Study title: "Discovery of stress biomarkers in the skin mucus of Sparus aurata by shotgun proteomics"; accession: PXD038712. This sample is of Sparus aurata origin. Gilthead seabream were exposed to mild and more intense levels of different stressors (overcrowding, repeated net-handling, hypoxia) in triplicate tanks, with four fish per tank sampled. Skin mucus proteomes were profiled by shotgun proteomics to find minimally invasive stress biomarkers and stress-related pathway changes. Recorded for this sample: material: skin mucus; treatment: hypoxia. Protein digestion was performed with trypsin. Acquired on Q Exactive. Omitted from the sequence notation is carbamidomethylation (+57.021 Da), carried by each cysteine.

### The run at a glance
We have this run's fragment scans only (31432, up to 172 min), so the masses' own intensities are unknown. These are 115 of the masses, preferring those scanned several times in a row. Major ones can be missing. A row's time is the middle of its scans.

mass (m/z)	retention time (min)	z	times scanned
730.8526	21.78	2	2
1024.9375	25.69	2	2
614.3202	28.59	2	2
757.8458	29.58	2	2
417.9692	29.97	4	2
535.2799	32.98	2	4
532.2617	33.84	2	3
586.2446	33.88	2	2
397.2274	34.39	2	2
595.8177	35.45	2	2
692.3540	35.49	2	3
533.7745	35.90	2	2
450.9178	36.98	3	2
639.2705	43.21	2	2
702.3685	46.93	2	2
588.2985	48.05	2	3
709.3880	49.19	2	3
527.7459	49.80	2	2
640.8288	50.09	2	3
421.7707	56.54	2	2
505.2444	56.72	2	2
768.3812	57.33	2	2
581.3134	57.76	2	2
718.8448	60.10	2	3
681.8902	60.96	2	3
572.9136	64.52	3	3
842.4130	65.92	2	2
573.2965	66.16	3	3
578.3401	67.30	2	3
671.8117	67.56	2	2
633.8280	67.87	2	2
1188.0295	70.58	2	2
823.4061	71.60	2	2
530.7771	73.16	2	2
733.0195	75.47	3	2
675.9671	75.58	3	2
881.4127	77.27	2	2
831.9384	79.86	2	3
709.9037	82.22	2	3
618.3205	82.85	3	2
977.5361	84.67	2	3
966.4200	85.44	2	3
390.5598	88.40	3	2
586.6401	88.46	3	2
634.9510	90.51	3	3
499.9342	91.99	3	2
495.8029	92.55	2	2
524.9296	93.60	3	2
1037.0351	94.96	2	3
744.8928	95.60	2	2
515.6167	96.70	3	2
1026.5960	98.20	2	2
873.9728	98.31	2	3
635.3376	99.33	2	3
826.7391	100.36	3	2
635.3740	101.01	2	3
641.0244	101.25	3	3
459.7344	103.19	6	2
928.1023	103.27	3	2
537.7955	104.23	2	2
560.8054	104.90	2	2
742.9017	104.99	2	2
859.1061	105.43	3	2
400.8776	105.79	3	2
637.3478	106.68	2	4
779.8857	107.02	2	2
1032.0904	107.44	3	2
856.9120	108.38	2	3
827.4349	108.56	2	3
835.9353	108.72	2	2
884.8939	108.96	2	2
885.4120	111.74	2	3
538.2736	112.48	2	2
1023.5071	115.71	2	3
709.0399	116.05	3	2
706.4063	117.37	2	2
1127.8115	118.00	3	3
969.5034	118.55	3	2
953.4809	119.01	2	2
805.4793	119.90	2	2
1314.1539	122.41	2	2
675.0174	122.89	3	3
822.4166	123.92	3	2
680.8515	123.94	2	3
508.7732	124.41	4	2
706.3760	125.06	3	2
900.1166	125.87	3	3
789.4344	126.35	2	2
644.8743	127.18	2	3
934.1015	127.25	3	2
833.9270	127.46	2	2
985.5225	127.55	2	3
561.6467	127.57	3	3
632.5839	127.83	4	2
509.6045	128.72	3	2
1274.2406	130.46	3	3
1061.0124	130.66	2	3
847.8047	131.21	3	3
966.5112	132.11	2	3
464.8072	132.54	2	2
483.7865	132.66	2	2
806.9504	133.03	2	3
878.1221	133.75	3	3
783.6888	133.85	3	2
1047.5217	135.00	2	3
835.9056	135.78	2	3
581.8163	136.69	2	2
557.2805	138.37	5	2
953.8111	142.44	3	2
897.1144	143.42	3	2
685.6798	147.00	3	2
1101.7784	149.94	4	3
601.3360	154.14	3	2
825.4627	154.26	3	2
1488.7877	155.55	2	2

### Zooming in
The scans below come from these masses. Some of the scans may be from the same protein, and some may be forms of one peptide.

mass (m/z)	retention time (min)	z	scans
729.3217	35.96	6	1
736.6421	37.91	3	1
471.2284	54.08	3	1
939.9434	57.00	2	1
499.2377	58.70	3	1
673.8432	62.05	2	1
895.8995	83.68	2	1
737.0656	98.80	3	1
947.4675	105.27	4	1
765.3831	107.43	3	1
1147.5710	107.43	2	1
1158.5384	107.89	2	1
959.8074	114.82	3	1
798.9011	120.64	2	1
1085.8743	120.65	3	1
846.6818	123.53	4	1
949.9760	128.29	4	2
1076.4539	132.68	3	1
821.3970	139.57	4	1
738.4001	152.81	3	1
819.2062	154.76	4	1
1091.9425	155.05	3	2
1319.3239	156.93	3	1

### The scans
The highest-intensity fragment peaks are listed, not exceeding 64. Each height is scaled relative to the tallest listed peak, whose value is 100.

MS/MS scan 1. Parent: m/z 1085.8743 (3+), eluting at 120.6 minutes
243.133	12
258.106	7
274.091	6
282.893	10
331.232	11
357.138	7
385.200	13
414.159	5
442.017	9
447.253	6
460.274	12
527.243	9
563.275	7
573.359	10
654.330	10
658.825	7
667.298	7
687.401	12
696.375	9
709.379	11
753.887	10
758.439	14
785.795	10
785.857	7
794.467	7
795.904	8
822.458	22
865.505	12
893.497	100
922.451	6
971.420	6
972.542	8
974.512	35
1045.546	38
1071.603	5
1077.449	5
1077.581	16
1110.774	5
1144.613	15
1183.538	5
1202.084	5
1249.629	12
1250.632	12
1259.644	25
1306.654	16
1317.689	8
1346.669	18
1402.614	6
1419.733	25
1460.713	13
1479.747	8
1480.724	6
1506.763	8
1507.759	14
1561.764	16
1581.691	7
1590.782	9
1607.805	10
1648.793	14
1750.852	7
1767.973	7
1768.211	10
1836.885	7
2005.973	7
Best candidate: RPMPLNIAPSGDGLSTSTNSDVASEANLEALK [confident]
What each peak is: {"y3+": 331.232, "y4+": 460.274, "y5+": 573.359, "y6+": 687.401, "y7+": 758.439, "y9+": 974.512, "y10+": 1045.546, "y11+": 1144.613, "y12+": 1259.644, "y13+": 1346.669, "y14+": 1460.713, "y15+": 1561.764, "y16+": 1648.793, "y18+": 1836.885, "b3+": 385.200, "b6+": 709.379, "b7+": 822.458, "b8+": 893.497, "b8++": 447.253, "b10+": 1077.581, "b12+": 1249.629, "b13+": 1306.654, "b14+": 1419.733, "b15+": 1506.763, "b15++": 753.887, "b16+": 1607.805, "b9-H2O+": 972.542, "b16-NH3+": 1590.782, "b16-NH3++": 795.904, "a7+": 794.467, "a8+": 865.505, "internal LE": 243.133, "internal PSGD": 357.138, "internal PSGDG": 414.159, "internal PSGDGL": 527.243, "b12+ isotope": 1250.632}

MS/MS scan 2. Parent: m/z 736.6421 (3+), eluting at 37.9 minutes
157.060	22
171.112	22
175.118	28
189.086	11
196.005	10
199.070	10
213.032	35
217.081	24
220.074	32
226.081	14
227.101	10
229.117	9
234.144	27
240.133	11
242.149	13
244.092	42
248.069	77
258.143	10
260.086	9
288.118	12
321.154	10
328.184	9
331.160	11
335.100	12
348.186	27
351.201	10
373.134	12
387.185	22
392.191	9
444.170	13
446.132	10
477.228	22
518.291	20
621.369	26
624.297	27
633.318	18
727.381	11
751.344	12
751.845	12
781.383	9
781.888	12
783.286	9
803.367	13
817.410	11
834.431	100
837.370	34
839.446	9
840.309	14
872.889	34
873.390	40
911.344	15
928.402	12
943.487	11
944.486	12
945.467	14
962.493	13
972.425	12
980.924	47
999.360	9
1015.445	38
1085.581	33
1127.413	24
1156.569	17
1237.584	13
Best candidate: SCSEAGDDTEGHQPLFENSK [confident]
What each peak is: {"y2+": 234.144, "y3+": 348.186, "y4+": 477.228, "y5+": 624.297, "y7+": 834.431, "y8+": 962.493, "y10+": 1156.569, "y13++": 751.344, "y15++": 837.370, "y16++": 872.889, "y18++": 980.924, "b2+": 248.069, "b3+": 335.100, "y3-NH3+": 331.160, "y7-NH3+": 817.410, "y8-H2O+": 944.486, "y8-NH3+": 945.467, "y17-H2O++": 928.402, "b4-H2O+": 446.132, "a2+": 220.074, "internal SE-CO": 189.086, "internal SE-H2O": 199.070, "internal SE": 217.081, "internal EN-H2O": 226.081, "internal EN": 244.092, "internal SEA": 288.118, "internal EAGD": 373.134, "y13++ isotope": 751.845, "y16++ isotope": 873.390}

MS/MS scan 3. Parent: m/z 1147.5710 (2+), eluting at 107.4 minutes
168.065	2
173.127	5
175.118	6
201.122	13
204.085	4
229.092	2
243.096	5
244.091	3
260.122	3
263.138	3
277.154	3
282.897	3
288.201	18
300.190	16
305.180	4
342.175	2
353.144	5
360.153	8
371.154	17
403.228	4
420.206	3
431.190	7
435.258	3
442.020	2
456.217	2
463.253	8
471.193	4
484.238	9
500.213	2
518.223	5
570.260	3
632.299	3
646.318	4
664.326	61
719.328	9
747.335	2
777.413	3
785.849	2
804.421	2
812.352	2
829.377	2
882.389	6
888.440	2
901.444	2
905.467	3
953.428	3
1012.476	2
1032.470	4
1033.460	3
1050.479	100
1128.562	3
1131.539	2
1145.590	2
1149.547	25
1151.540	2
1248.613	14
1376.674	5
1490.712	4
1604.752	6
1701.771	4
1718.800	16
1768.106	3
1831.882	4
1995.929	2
Best candidate: SLVYINNNQVVPAYSNDDLR [confident]
What each peak is: {"y1+": 175.118, "y2+": 288.201, "y3+": 403.228, "y5+": 632.299, "y6+": 719.328, "y7+": 882.389, "y8+": 953.428, "y9+": 1050.479, "y10+": 1149.547, "y11+": 1248.613, "y12+": 1376.674, "y13+": 1490.712, "y14+": 1604.752, "y15+": 1718.800, "y16+": 1831.882, "b2+": 201.122, "b3+": 300.190, "b4+": 463.253, "b7+": 804.421, "b10+": 1145.590, "y9-H2O+": 1032.470, "y9-NH3+": 1033.460, "y10-H2O+": 1131.539, "y15-NH3+": 1701.771, "b8-NH3+": 901.444, "b10-NH3+": 1128.562, "a2+": 173.127, "a4+": 435.258, "internal NN": 229.092, "internal VY": 263.138, "internal YI": 277.154, "internal INN": 342.175, "internal INNN": 456.217, "internal NNNQ": 471.193}

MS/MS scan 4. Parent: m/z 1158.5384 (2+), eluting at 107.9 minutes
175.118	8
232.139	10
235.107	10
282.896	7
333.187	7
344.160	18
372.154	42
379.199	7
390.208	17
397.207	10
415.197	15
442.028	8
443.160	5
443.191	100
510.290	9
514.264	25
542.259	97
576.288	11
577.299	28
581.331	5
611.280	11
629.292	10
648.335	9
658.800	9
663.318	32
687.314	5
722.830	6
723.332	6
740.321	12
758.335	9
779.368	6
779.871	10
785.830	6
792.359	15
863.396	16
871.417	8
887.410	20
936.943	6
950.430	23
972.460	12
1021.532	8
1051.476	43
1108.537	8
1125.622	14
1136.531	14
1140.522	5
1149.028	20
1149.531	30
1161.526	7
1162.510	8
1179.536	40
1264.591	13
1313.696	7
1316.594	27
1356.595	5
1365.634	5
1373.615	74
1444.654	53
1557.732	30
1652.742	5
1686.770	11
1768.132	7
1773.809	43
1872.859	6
Best candidate: none found

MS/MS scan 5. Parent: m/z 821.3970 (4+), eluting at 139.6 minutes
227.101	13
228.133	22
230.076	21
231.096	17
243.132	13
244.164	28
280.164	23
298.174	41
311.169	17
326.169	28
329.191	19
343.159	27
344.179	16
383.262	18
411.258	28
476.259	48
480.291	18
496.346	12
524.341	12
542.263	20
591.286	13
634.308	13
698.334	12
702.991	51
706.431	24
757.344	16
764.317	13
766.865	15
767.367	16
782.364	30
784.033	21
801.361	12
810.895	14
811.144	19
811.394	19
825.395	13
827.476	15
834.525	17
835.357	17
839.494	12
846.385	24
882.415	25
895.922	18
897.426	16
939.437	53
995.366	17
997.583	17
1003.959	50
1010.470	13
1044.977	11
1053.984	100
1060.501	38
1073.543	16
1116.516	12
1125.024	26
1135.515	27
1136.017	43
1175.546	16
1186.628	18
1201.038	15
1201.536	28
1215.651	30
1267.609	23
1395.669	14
Best candidate: LPSLLSN[Deamidated]RMYPESGGFHQGSIQGPHDFPGR [leaning]; else LPSLLSNRMYPESGGFHQGSIQGPHDFPGR via the M+1 peak [doubtful]
Either deamidation, or the instrument picked a heavier isotope.
What each peak is for the first candidate: {"y3+": 329.191, "y4+": 476.259, "y5+": 591.286, "y7+": 825.395, "y8+": 882.415, "y9+": 1010.470, "y12+": 1267.609, "y12++": 634.308, "y13+": 1395.669, "y13++": 698.334, "y14++": 766.865, "y17++": 897.426, "y20++": 1053.984, "y20+++": 702.991, "y21++": 1135.515, "y21+++": 757.344, "y22++": 1201.038, "b3+": 298.174, "b4+": 411.258, "b5+": 524.341, "y20-H2O++": 1044.977, "b3-H2O+": 280.164, "a4+": 383.262, "a5+": 496.346, "y14++ isotope": 767.367, "y21++ isotope": 1136.017, "y22++ isotope": 1201.536}

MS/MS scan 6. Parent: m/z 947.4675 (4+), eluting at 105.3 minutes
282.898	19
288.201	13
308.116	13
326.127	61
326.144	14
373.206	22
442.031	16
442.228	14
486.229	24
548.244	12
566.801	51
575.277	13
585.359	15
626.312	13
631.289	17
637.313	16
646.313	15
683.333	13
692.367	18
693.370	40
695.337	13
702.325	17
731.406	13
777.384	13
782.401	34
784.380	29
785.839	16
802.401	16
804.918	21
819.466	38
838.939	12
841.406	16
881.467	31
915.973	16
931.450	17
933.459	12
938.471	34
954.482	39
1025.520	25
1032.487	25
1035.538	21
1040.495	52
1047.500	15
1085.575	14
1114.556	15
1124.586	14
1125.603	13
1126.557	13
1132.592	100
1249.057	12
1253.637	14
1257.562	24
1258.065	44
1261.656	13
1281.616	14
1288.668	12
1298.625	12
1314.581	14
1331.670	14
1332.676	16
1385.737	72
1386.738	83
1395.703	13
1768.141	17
Best candidate: GSPRGGGGGVVPGRPPSSTYQPQSDYSRYPNNISHR via the M+2 peak [tentative]
What each peak is: {"y21++": 1249.057, "b8+": 626.312, "b9+": 683.333, "b10+": 782.401, "b11+": 881.467, "b13+": 1035.538, "b15+": 1288.668, "b16+": 1385.737, "b16++": 693.370, "y11-NH3++": 695.337, "b16+ isotope": 1386.738}

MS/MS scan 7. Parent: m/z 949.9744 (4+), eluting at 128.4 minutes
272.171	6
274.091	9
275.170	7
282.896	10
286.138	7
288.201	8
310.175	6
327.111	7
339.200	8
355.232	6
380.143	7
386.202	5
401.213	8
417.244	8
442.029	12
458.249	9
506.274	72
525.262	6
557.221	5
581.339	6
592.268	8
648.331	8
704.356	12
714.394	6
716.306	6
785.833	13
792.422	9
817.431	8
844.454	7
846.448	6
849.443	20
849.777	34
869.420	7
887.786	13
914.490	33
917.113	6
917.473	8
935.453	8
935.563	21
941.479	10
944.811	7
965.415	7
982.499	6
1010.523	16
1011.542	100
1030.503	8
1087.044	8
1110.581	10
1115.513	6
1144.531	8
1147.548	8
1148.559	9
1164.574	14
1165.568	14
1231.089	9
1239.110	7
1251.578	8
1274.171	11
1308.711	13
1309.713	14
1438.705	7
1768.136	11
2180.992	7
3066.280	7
Best candidate: LQLNKPQLPLGSSSDSDGSGSGTTCPSLPPLTADELR via the M+1 peak [fairly confident]
What each peak is: {"y2+": 288.201, "y3+": 417.244, "y6+": 704.356, "y7+": 817.431, "y8+": 914.490, "y9+": 1011.542, "y9++": 506.274, "y12+": 1308.711, "b3+": 355.232, "b8+": 935.563, "b24++": 1164.574, "b6-NH3++": 339.200, "y12+ isotope": 1309.713}

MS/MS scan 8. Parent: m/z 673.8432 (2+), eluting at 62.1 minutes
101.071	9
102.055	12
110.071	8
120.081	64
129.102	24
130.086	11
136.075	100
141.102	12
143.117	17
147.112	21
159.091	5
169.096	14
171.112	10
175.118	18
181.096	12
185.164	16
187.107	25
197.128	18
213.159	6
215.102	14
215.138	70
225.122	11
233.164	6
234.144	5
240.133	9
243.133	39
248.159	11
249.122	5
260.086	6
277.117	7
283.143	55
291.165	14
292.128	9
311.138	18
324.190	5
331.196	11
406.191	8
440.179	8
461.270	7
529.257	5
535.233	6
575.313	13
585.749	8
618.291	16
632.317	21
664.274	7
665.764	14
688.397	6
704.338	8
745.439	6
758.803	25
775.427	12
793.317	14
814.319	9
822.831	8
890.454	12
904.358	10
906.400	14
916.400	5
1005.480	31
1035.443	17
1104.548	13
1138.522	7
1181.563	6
Best candidate: ELVDDSINNVTK [confident]
What each peak is: {"y1+": 147.112, "y2+": 248.159, "y4+": 461.270, "y5+": 575.313, "y6+": 688.397, "y7+": 775.427, "y8+": 890.454, "y9+": 1005.480, "y10+": 1104.548, "b2+": 243.133, "y1-H2O+": 129.102, "y1-NH3+": 130.086, "b2-H2O+": 225.122, "b3-H2O+": 324.190, "a1+": 102.055, "a2+": 215.138}

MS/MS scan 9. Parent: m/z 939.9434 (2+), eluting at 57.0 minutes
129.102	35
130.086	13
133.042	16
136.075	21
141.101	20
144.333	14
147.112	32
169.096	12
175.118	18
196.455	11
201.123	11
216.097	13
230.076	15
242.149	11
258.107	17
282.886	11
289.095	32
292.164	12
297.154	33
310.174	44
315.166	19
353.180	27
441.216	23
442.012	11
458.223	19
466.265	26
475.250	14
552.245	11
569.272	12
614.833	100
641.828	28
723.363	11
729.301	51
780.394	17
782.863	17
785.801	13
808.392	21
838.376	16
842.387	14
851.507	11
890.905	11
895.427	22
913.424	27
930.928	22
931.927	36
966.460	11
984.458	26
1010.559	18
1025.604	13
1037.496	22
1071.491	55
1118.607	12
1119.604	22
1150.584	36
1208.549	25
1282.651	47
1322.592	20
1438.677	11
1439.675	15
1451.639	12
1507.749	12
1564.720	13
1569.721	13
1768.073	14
Best candidate: VSQLENHSAAICQMYK [confident]
What each peak is: {"y1+": 147.112, "y2+": 310.174, "y3+": 441.216, "y4+": 569.272, "y5+": 729.301, "y6+": 842.387, "y7+": 913.424, "y8+": 984.458, "y9+": 1071.491, "y10+": 1208.549, "y11+": 1322.592, "y12+": 1451.639, "y13+": 1564.720, "y13++": 782.863, "b3+": 315.166, "b7+": 808.392, "b8+": 895.427, "b9+": 966.460, "b10+": 1037.496, "b11+": 1150.584, "b13+": 1438.677, "b14+": 1569.721, "y1-H2O+": 129.102, "y1-NH3+": 130.086, "y2-H2O+": 292.164, "y4-NH3+": 552.245, "y14-NH3++": 838.376, "b2-H2O+": 169.096, "b3-H2O+": 297.154, "a7+": 780.394, "parent-H2O++": 930.928, "internal SQ": 216.097, "internal QL": 242.149, "internal CQ": 289.095, "internal SQLE": 458.223, "immonium C(cam)": 133.042, "immonium Y": 136.075, "b13+ isotope": 1439.675}

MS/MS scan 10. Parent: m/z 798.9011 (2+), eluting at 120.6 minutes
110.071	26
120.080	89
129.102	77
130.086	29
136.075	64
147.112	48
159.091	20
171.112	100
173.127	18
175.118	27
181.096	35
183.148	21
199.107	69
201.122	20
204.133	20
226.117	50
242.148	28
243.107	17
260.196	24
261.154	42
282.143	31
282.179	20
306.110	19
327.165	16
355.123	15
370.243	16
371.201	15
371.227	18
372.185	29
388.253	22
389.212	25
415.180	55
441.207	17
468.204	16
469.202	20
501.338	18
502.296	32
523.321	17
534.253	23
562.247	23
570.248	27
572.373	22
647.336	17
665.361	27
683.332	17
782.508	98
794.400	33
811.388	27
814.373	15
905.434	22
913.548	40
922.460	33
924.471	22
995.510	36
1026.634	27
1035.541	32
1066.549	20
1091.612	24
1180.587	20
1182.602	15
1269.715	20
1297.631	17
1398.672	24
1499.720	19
Best candidate: PTTDFLQEYLQNK [confident]
What each peak is: {"y1+": 147.112, "y2+": 261.154, "y3+": 389.212, "y4+": 502.296, "y5+": 665.361, "y6+": 794.400, "y7+": 922.460, "y8+": 1035.541, "y9+": 1182.602, "y10+": 1297.631, "y11+": 1398.672, "y12+": 1499.720, "b2+": 199.107, "b4+": 415.180, "b5+": 562.247, "y1-H2O+": 129.102, "y1-NH3+": 130.086, "y3-H2O+": 371.201, "y3-NH3+": 372.185, "y7-NH3+": 905.434, "b2-H2O+": 181.096, "b3-H2O+": 282.143, "a2+": 171.112, "a5+": 534.253, "internal LQ": 242.148, "internal QN": 243.107, "immonium F": 120.080, "immonium Y": 136.075}

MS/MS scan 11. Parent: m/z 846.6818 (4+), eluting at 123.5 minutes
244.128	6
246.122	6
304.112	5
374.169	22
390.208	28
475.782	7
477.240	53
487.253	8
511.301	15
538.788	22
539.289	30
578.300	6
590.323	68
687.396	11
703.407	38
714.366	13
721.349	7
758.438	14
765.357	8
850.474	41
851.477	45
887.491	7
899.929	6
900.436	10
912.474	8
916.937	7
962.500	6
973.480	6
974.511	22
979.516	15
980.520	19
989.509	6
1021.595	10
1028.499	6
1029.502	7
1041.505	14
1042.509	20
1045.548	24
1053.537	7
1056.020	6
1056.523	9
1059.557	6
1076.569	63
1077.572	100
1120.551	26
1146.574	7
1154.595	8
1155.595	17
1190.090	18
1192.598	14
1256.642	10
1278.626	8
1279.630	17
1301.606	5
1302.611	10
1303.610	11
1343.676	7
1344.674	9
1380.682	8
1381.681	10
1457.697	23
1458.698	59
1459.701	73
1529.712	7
Compared with scan 1, the neutral mass is about 128.10 Da heavier. Shared peaks include that scan's y6+, y7+, y9+ and y10+. Shifted by that mass, divided by the ion's charge: that scan's b8+ to 1021.595 (b9+ here), b8++ to 511.301 (b9++ here).
Best candidate: KRPMPLNIAPSGDGLSTSTNSDVASEANLEALK [fairly confident]
What each peak is: {"y6+": 687.396, "y7+": 758.438, "y9+": 974.511, "y10+": 1045.548, "b8++": 475.782, "b9+": 1021.595, "b9++": 511.301, "b19++": 962.500, "b22++": 1120.551}
Looks chimeric with: GVSWQRPTELTSDPEFIISGASR [z=3] - b3+ 244.128, y4+ 390.208, y5+ 477.240, y6+ 590.323, y7+ 703.407, b6+ 714.366, y8+ 850.474, y9+ 979.516, b9+ 1041.505, y10+ 1076.569, b10+ 1154.595, y12+ 1278.626, b13+ 1457.697

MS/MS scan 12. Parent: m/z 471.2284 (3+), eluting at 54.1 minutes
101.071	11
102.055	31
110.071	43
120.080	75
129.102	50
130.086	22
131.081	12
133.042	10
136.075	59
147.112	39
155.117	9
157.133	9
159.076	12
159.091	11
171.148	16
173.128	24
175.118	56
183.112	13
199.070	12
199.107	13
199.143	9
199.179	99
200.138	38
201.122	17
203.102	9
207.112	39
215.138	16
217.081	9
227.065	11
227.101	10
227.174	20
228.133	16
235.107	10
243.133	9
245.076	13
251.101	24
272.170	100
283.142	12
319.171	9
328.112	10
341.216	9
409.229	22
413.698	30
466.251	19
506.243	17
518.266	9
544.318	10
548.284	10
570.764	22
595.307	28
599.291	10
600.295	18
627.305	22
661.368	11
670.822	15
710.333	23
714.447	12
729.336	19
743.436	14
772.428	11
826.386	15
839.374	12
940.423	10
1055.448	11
Best candidate: none found

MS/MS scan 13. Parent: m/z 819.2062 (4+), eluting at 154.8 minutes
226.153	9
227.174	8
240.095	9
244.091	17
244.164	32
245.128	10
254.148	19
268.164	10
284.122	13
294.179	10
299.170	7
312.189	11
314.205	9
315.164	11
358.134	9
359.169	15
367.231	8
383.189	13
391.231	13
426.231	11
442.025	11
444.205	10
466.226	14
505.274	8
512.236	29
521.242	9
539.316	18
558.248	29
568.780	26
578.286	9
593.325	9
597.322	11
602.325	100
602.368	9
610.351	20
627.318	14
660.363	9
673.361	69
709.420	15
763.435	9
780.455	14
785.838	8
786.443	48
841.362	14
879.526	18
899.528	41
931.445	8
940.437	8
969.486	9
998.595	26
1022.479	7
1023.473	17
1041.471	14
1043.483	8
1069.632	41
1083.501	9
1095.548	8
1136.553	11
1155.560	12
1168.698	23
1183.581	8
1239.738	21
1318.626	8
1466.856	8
Best candidate: TVNENPGEVTLVATAPLTNLAVAVLLAPNFPK [confident]
What each peak is: {"y2+": 244.164, "y3+": 391.231, "y4+": 505.274, "y5+": 602.325, "y6+": 673.361, "y7+": 786.443, "y8+": 899.528, "y9+": 998.595, "y10+": 1069.632, "y11+": 1168.698, "y12+": 1239.738, "y14+": 1466.856, "b3+": 315.164, "b4+": 444.205, "b5+": 558.248, "b8+": 841.362, "b9+": 940.437, "b10+": 1041.471, "y2-H2O+": 226.153, "b10-H2O+": 1023.473, "b11-H2O+": 1136.553, "internal LL": 227.174, "internal NE": 244.091, "internal FP": 245.128, "internal PGE": 284.122, "internal PLT-H2O": 294.179, "internal NLA": 299.170, "internal PLT": 312.189, "internal VTL": 314.205, "internal NEN": 358.134, "internal PNF": 359.169, "internal PGEV": 383.189, "internal PLTN": 426.231, "internal PLTNL": 539.316, "internal PGEVTL": 597.322, "internal PLTNLA": 610.351}

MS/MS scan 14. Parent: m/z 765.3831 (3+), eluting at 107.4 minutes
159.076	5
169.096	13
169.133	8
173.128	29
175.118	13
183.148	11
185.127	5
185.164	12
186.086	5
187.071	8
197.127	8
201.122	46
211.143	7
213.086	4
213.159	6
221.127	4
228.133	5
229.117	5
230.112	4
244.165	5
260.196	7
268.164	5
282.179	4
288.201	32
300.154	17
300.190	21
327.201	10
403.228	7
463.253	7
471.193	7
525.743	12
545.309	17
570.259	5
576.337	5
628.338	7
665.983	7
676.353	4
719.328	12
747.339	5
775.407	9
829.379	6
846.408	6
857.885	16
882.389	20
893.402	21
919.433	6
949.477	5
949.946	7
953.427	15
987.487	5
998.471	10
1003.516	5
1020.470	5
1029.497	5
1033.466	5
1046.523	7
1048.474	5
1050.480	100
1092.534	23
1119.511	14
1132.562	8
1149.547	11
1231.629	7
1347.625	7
Same neutral mass as scan 3, in a different charge state and at about the same time. Shared peaks include that scan's y1+, y2+, y3+, y6+, y7+, y8+, y9+ and y10+.
Best candidate: SLVYINNNQVVPAYSNDDLR [confident]
What each peak is: {"y1+": 175.118, "y2+": 288.201, "y3+": 403.228, "y6+": 719.328, "y7+": 882.389, "y8+": 953.427, "y9+": 1050.480, "y9++": 525.743, "y10+": 1149.547, "b2+": 201.122, "b3+": 300.190, "b4+": 463.253, "b5+": 576.337, "b9+": 1046.523, "b3-H2O+": 282.179, "b9-NH3+": 1029.497, "a2+": 173.128, "internal PA": 169.096, "internal VP-CO": 169.133, "internal LV-CO": 185.164, "internal VP": 197.127, "internal LV": 213.159, "internal IN": 228.133, "internal DL": 229.117, "internal VPA": 268.164, "internal QVV": 327.201, "internal NNNQ": 471.193}

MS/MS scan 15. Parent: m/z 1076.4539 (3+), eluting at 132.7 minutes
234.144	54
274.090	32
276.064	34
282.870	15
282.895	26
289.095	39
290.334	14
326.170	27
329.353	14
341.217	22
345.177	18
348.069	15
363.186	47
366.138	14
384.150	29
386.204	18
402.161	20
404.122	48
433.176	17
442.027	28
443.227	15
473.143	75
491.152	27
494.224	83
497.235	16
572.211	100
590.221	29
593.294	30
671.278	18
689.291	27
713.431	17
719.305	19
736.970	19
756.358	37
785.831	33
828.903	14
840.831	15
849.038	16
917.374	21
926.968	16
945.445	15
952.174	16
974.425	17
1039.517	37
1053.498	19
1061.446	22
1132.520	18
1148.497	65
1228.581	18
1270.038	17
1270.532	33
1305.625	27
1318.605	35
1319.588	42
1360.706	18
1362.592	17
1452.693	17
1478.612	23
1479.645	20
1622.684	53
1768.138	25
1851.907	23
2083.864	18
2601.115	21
Best candidate: DCQSVVPVEMTACQGSCGLSSSMYVMESK [confident]
What each peak is: {"y2+": 234.144, "y3+": 363.186, "y4+": 494.224, "y5+": 593.294, "y6+": 756.358, "y8+": 974.425, "y9+": 1061.446, "y10+": 1148.497, "y12+": 1318.605, "y13+": 1478.612, "y15+": 1622.684, "y23++": 1270.038, "y24++": 1319.588, "b2+": 276.064, "b3+": 404.122, "b4+": 491.152, "b5+": 590.221, "b6+": 689.291, "y3-H2O+": 345.177, "b4-H2O+": 473.143, "b5-H2O+": 572.211, "b6-H2O+": 671.278, "internal CQ": 289.095, "internal PVE": 326.170, "internal EMTA": 433.176, "y23++ isotope": 1270.532}

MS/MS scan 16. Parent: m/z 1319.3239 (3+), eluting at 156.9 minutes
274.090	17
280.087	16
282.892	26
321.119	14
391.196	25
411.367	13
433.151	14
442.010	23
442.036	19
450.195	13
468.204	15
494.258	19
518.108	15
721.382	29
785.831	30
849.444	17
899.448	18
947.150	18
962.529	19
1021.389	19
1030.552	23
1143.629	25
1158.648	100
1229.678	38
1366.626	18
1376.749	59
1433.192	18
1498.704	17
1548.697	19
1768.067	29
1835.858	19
Best candidate: AVIYNLLDQIPDMFADTNESETVFAPVIQAGVEAFK [fairly confident]
What each peak is: {"y4+": 494.258, "y7+": 721.382, "y8+": 849.444, "y9+": 962.529, "y11+": 1158.648, "y12+": 1229.678, "y13+": 1376.749, "b9+": 1030.552, "b10+": 1143.629, "internal IYN": 391.196}

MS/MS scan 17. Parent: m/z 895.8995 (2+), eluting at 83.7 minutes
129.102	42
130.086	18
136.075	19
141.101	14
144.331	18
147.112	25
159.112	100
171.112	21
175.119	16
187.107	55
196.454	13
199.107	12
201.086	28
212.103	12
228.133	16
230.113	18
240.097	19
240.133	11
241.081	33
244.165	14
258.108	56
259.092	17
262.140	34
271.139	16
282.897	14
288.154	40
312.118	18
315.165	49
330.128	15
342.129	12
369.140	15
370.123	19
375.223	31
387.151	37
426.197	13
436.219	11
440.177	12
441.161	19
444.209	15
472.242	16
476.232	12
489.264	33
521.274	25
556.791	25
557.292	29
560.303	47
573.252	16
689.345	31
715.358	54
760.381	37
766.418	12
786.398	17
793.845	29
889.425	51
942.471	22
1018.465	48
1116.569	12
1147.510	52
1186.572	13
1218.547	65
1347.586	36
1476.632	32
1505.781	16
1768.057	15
Best candidate: SVQEEAEEEAEANLDK [confident]
What each peak is: {"y1+": 147.112, "y2+": 262.140, "y3+": 375.223, "y4+": 489.264, "y5+": 560.303, "y6+": 689.345, "y7+": 760.381, "y8+": 889.425, "y9+": 1018.465, "y10+": 1147.510, "y11+": 1218.547, "y12+": 1347.586, "y13+": 1476.632, "b2+": 187.107, "b3+": 315.165, "b4+": 444.209, "b5+": 573.252, "y1-H2O+": 129.102, "y1-NH3+": 130.086, "y4-NH3+": 472.242, "y14-H2O++": 793.845, "b4-H2O+": 426.197, "a2+": 159.112, "internal EA": 201.086, "internal VQ": 228.133, "internal QE-CO": 230.113, "internal QE-H2O": 240.097, "internal EE-H2O": 241.081, "internal QE": 258.108, "internal EE": 259.092, "internal EEA-H2O": 312.118, "internal EEA": 330.128, "internal QEE-H2O": 369.140, "internal QEE": 387.151}

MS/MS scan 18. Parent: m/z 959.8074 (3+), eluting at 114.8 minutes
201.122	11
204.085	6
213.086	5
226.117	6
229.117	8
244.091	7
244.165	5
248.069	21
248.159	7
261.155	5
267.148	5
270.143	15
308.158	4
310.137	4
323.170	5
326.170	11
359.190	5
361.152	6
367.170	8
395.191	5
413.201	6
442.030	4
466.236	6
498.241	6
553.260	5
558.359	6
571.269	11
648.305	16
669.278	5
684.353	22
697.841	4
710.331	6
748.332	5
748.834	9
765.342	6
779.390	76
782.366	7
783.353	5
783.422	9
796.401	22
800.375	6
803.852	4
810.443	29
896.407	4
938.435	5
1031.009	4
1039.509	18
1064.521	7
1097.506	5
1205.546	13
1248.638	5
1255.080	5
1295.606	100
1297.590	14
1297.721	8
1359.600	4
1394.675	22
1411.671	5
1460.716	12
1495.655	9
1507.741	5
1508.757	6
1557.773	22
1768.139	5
Best candidate: VENGEGTIPVESSAIVPTWDGIQHGER [fairly confident]
What each peak is: {"y4+": 498.241, "y7+": 796.401, "y9+": 1097.506, "y11+": 1295.606, "y11++": 648.305, "y12+": 1394.675, "y12++": 697.841, "y19++": 1039.509, "b2+": 229.117, "b8+": 800.375, "y19-NH3++": 1031.009, "b7-H2O+": 669.278, "b8-H2O+": 782.366, "b8-NH3+": 783.353, "a2+": 201.122, "internal EN": 244.091, "internal PVE-H2O": 308.158, "internal PVE": 326.170, "internal SSAI": 359.190, "internal PVES": 413.201, "internal PVESSA": 571.269}
Looks chimeric with: SCLPPDALTDVEMTQIK [z=2] - b2+ 248.069, b3+ 361.152, y9+ 1064.521, y11+ 1248.638, y13+ 1460.716, y14+ 1557.773

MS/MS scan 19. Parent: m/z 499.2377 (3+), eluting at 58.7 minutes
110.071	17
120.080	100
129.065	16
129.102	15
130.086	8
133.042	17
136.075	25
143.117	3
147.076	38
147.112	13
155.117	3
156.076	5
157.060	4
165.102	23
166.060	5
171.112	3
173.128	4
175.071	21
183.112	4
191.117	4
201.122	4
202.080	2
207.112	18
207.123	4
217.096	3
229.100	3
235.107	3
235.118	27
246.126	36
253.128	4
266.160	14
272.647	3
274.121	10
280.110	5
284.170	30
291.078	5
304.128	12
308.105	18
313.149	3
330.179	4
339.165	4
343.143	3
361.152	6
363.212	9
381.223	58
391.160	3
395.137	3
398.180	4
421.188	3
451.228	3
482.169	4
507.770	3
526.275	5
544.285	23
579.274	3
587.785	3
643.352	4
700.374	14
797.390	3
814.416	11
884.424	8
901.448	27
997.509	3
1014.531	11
Best candidate: SSFCLSNGVYPHK [confident]
What each peak is: {"y1+": 147.112, "y2+": 284.170, "y3+": 381.223, "y3++": 191.117, "y4+": 544.285, "y4++": 272.647, "y5+": 643.352, "y6+": 700.374, "y7+": 814.416, "y8+": 901.448, "y8++": 451.228, "y9+": 1014.531, "y9++": 507.770, "y10++": 587.785, "b2+": 175.071, "b4+": 482.169, "y1-H2O+": 129.102, "y1-NH3+": 130.086, "y2-H2O+": 266.160, "y3-H2O+": 363.212, "y4-H2O+": 526.275, "y7-NH3+": 797.390, "y8-NH3+": 884.424, "y9-NH3+": 997.509, "y10-NH3++": 579.274, "b2-H2O+": 157.060, "b3-H2O+": 304.128, "a2+": 147.076, "internal LS-CO": 173.128, "internal LS-H2O": 183.112, "internal LS": 201.122, "internal SN": 202.080, "internal SF-CO": 207.112, "internal PH-CO": 207.123, "internal SF-H2O": 217.096, "internal SF": 235.107, "internal PH": 235.118, "internal CL-CO": 246.126, "internal CL": 274.121, "internal FC-CO": 280.110, "internal FC": 308.105, "internal CLS-H2O": 343.143, "internal CLS": 361.152, "internal SFC": 395.137, "internal YPH": 398.180, "internal FCL": 421.188, "immonium H": 110.071, "immonium F": 120.080, "immonium C(cam)": 133.042, "immonium Y": 136.075}

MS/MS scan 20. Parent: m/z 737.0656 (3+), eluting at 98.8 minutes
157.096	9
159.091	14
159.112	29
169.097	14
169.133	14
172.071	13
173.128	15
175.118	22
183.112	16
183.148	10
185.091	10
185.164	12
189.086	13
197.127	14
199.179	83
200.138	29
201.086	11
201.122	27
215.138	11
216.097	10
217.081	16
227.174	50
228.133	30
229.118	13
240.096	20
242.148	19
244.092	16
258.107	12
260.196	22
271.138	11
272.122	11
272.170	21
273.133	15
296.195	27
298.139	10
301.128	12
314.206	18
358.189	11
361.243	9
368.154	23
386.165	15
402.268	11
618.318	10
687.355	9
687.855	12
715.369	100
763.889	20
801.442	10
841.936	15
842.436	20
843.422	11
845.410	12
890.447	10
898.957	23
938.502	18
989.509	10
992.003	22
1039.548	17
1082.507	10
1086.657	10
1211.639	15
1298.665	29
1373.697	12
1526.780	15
Best candidate: ILSVNGVDLSTATHEQAAAALK [confident]
What each peak is: {"y2+": 260.196, "y4+": 402.268, "y8+": 801.442, "y9+": 938.502, "y10+": 1039.548, "y12+": 1211.639, "y13+": 1298.665, "y15+": 1526.780, "y15++": 763.889, "y17++": 841.936, "y18++": 898.957, "y20++": 992.003, "b2+": 227.174, "b3+": 314.206, "y18-NH3++": 890.447, "b3-H2O+": 296.195, "a2+": 199.179, "internal VNG": 271.138, "internal GVD": 272.122, "internal THE": 368.154, "internal NGVD": 386.165, "y17++ isotope": 842.436}

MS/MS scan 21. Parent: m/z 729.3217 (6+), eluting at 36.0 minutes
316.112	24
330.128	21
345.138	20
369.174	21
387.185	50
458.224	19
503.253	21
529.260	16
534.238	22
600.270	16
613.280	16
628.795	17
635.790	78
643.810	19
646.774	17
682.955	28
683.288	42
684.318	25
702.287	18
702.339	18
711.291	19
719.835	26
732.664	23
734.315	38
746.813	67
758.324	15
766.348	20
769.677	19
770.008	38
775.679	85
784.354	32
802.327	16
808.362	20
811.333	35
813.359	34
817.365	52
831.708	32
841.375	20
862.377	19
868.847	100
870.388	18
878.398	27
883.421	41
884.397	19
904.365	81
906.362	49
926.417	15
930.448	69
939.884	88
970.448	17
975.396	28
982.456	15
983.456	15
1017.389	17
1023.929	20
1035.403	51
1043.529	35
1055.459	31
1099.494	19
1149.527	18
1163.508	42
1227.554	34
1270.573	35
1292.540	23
Best candidate: no peptide assigned

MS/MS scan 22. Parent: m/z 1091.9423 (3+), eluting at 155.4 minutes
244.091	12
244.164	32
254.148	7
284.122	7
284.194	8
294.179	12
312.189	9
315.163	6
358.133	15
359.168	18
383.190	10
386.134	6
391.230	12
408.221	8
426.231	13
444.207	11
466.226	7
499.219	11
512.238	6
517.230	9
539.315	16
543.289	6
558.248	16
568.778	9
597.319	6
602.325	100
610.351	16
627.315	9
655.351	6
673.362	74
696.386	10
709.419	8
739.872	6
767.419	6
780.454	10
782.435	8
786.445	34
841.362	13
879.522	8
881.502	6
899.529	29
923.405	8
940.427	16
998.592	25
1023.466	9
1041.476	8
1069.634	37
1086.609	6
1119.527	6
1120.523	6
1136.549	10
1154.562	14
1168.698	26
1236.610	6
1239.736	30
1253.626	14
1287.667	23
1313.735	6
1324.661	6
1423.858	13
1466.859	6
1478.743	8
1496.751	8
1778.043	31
Same neutral mass as scan 13, in a different charge state. Recurring here: that scan's y6+, y7+, y8+, y9+, y10+, y11+, y12+ and y14+.
Best candidate: TVNENPGEVTLVATAPLTNLAVAVLLAPNFPK [confident]
What each peak is: {"y2+": 244.164, "y3+": 391.230, "y5+": 602.325, "y6+": 673.362, "y7+": 786.445, "y8+": 899.529, "y9+": 998.592, "y10+": 1069.634, "y11+": 1168.698, "y12+": 1239.736, "y14+": 1466.859, "y17+": 1778.043, "b3+": 315.163, "b4+": 444.207, "b5+": 558.248, "b8+": 841.362, "b9+": 940.427, "b10+": 1041.476, "b11+": 1154.562, "b12+": 1253.626, "b13+": 1324.661, "b15+": 1496.751, "b9-NH3+": 923.405, "b10-H2O+": 1023.466, "b11-H2O+": 1136.549, "b12-NH3+": 1236.610, "b15-H2O+": 1478.743, "internal NE": 244.091, "internal PGE": 284.122, "internal LVA": 284.194, "internal PLT-H2O": 294.179, "internal PLT": 312.189, "internal NEN": 358.133, "internal PNF": 359.168, "internal PGEV": 383.190, "internal PLTN": 426.231, "internal PLTNL": 539.315, "internal PGEVTL": 597.319, "internal PLTNLA": 610.351}

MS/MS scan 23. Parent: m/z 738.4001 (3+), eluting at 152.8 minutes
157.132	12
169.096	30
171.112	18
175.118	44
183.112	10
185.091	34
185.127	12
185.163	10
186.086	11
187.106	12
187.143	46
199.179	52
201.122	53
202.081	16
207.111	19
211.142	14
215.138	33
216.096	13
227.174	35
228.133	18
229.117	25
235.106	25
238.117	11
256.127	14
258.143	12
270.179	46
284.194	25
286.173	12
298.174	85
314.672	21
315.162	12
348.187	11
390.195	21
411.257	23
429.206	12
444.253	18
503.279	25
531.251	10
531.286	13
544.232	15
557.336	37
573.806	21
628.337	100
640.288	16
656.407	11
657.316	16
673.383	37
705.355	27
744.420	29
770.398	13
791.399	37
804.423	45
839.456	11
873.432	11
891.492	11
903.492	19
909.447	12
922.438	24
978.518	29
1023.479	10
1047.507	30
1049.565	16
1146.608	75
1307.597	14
Best candidate: [Acetyl]-AAIINSNLDIPASFAGILNEK [confident]
What each peak is: {"y3+": 390.195, "y4+": 503.279, "y6+": 673.383, "y7+": 744.420, "y8+": 891.492, "y9+": 978.518, "y10+": 1049.565, "y11+": 1146.608, "y11++": 573.806, "b2+": 185.091, "b3+": 298.174, "b4+": 411.257, "b8+": 839.456, "y2-H2O+": 258.143, "a3+": 270.179, "internal PAS-H2O": 238.117, "internal PAS": 256.127, "internal GIL": 284.194, "internal INS": 315.162, "internal INSN": 429.206, "internal PASFAG": 531.251}

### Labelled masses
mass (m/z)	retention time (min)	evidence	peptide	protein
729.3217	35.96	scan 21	unlabelled	-
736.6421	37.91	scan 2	SCSEAGDDTEGHQPLFENSK	adar
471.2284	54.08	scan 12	unlabelled	-
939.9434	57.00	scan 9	VSQLENHSAAICQMYK	akap8l
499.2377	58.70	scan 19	SSFCLSNGVYPHK	RPL6
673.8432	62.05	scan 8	ELVDDSINNVTK	PCMT1
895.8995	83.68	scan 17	SVQEEAEEEAEANLDK	ITSN1
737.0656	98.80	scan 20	ILSVNGVDLSTATHEQAAAALK	Disks large homolog 1 (A0A671YPS3)
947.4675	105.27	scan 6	GSPRGGGGGVVPGRPPSSTYQPQSDYSRYPNNISHR via the M+2 peak (uncertain)	adar, if the peptide is right
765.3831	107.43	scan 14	SLVYINNNQVVPAYSNDDLR	Mucin-2-like (A0A671WQB2)
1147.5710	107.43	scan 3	SLVYINNNQVVPAYSNDDLR	Mucin-2-like (A0A671WQB2)
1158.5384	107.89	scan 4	unlabelled	-
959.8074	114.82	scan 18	VENGEGTIPVESSAIVPTWDGIQHGER	adar
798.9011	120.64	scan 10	PTTDFLQEYLQNK	akap8l
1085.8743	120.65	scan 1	RPMPLNIAPSGDGLSTSTNSDVASEANLEALK	map2k2b
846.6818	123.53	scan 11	KRPMPLNIAPSGDGLSTSTNSDVASEANLEALK	map2k2b
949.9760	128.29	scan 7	LQLNKPQLPLGSSSDSDGSGSGTTCPSLPPLTADELR via the M+1 peak	adar
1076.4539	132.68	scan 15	DCQSVVPVEMTACQGSCGLSSSMYVMESK	Mucin-2-like (A0A671WQB2)
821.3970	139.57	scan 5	LPSLLSN[Deamidated]RMYPESGGFHQGSIQGPHDFPGR (uncertain)	akap8l
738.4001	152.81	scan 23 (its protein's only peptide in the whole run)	[Acetyl]-AAIINSNLDIPASFAGILNEK	atxn10 (rests on one peptide)
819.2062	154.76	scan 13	TVNENPGEVTLVATAPLTNLAVAVLLAPNFPK	a variant or close relative of Inosine-uridine preferring nucleoside hydrolase-like (A0A671UFI0)
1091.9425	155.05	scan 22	TVNENPGEVTLVATAPLTNLAVAVLLAPNFPK	a variant or close relative of Inosine-uridine preferring nucleoside hydrolase-like (A0A671UFI0)
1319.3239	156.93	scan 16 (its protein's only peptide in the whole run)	AVIYNLLDQIPDMFADTNESETVFAPVIQAGVEAFK	SEC24D (rests on one peptide)

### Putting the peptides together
- Scans 1 and 11: 2 peptides of Dual specificity mitogen-activated protein kinase kinase 2 (map2k2b, A0A671X2R8). These scans cover residues 5-37 of its 399 residues.
- Scans 2, 7 and 18: 3 peptides of Adenosine deaminase RNA specific (adar, A0A671WCS5). These scans cover residues 824-860, 1100-1119 and 1127-1153 of its 1378 residues. Scan 6 may belong here too.
- Scans 3, 14 and 15: 2 peptides of Mucin-2-like (A0A671WQB2). These scans cover residues 2299-2318 and 2815-2843 of its 2935 residues.
- Scans 5, 9 and 10: 3 peptides of A kinase (PRKA) anchor protein 8-like (akap8l, A0A671TD72). These scans cover residues 215-244, 406-418 and 426-441 of its 695 residues.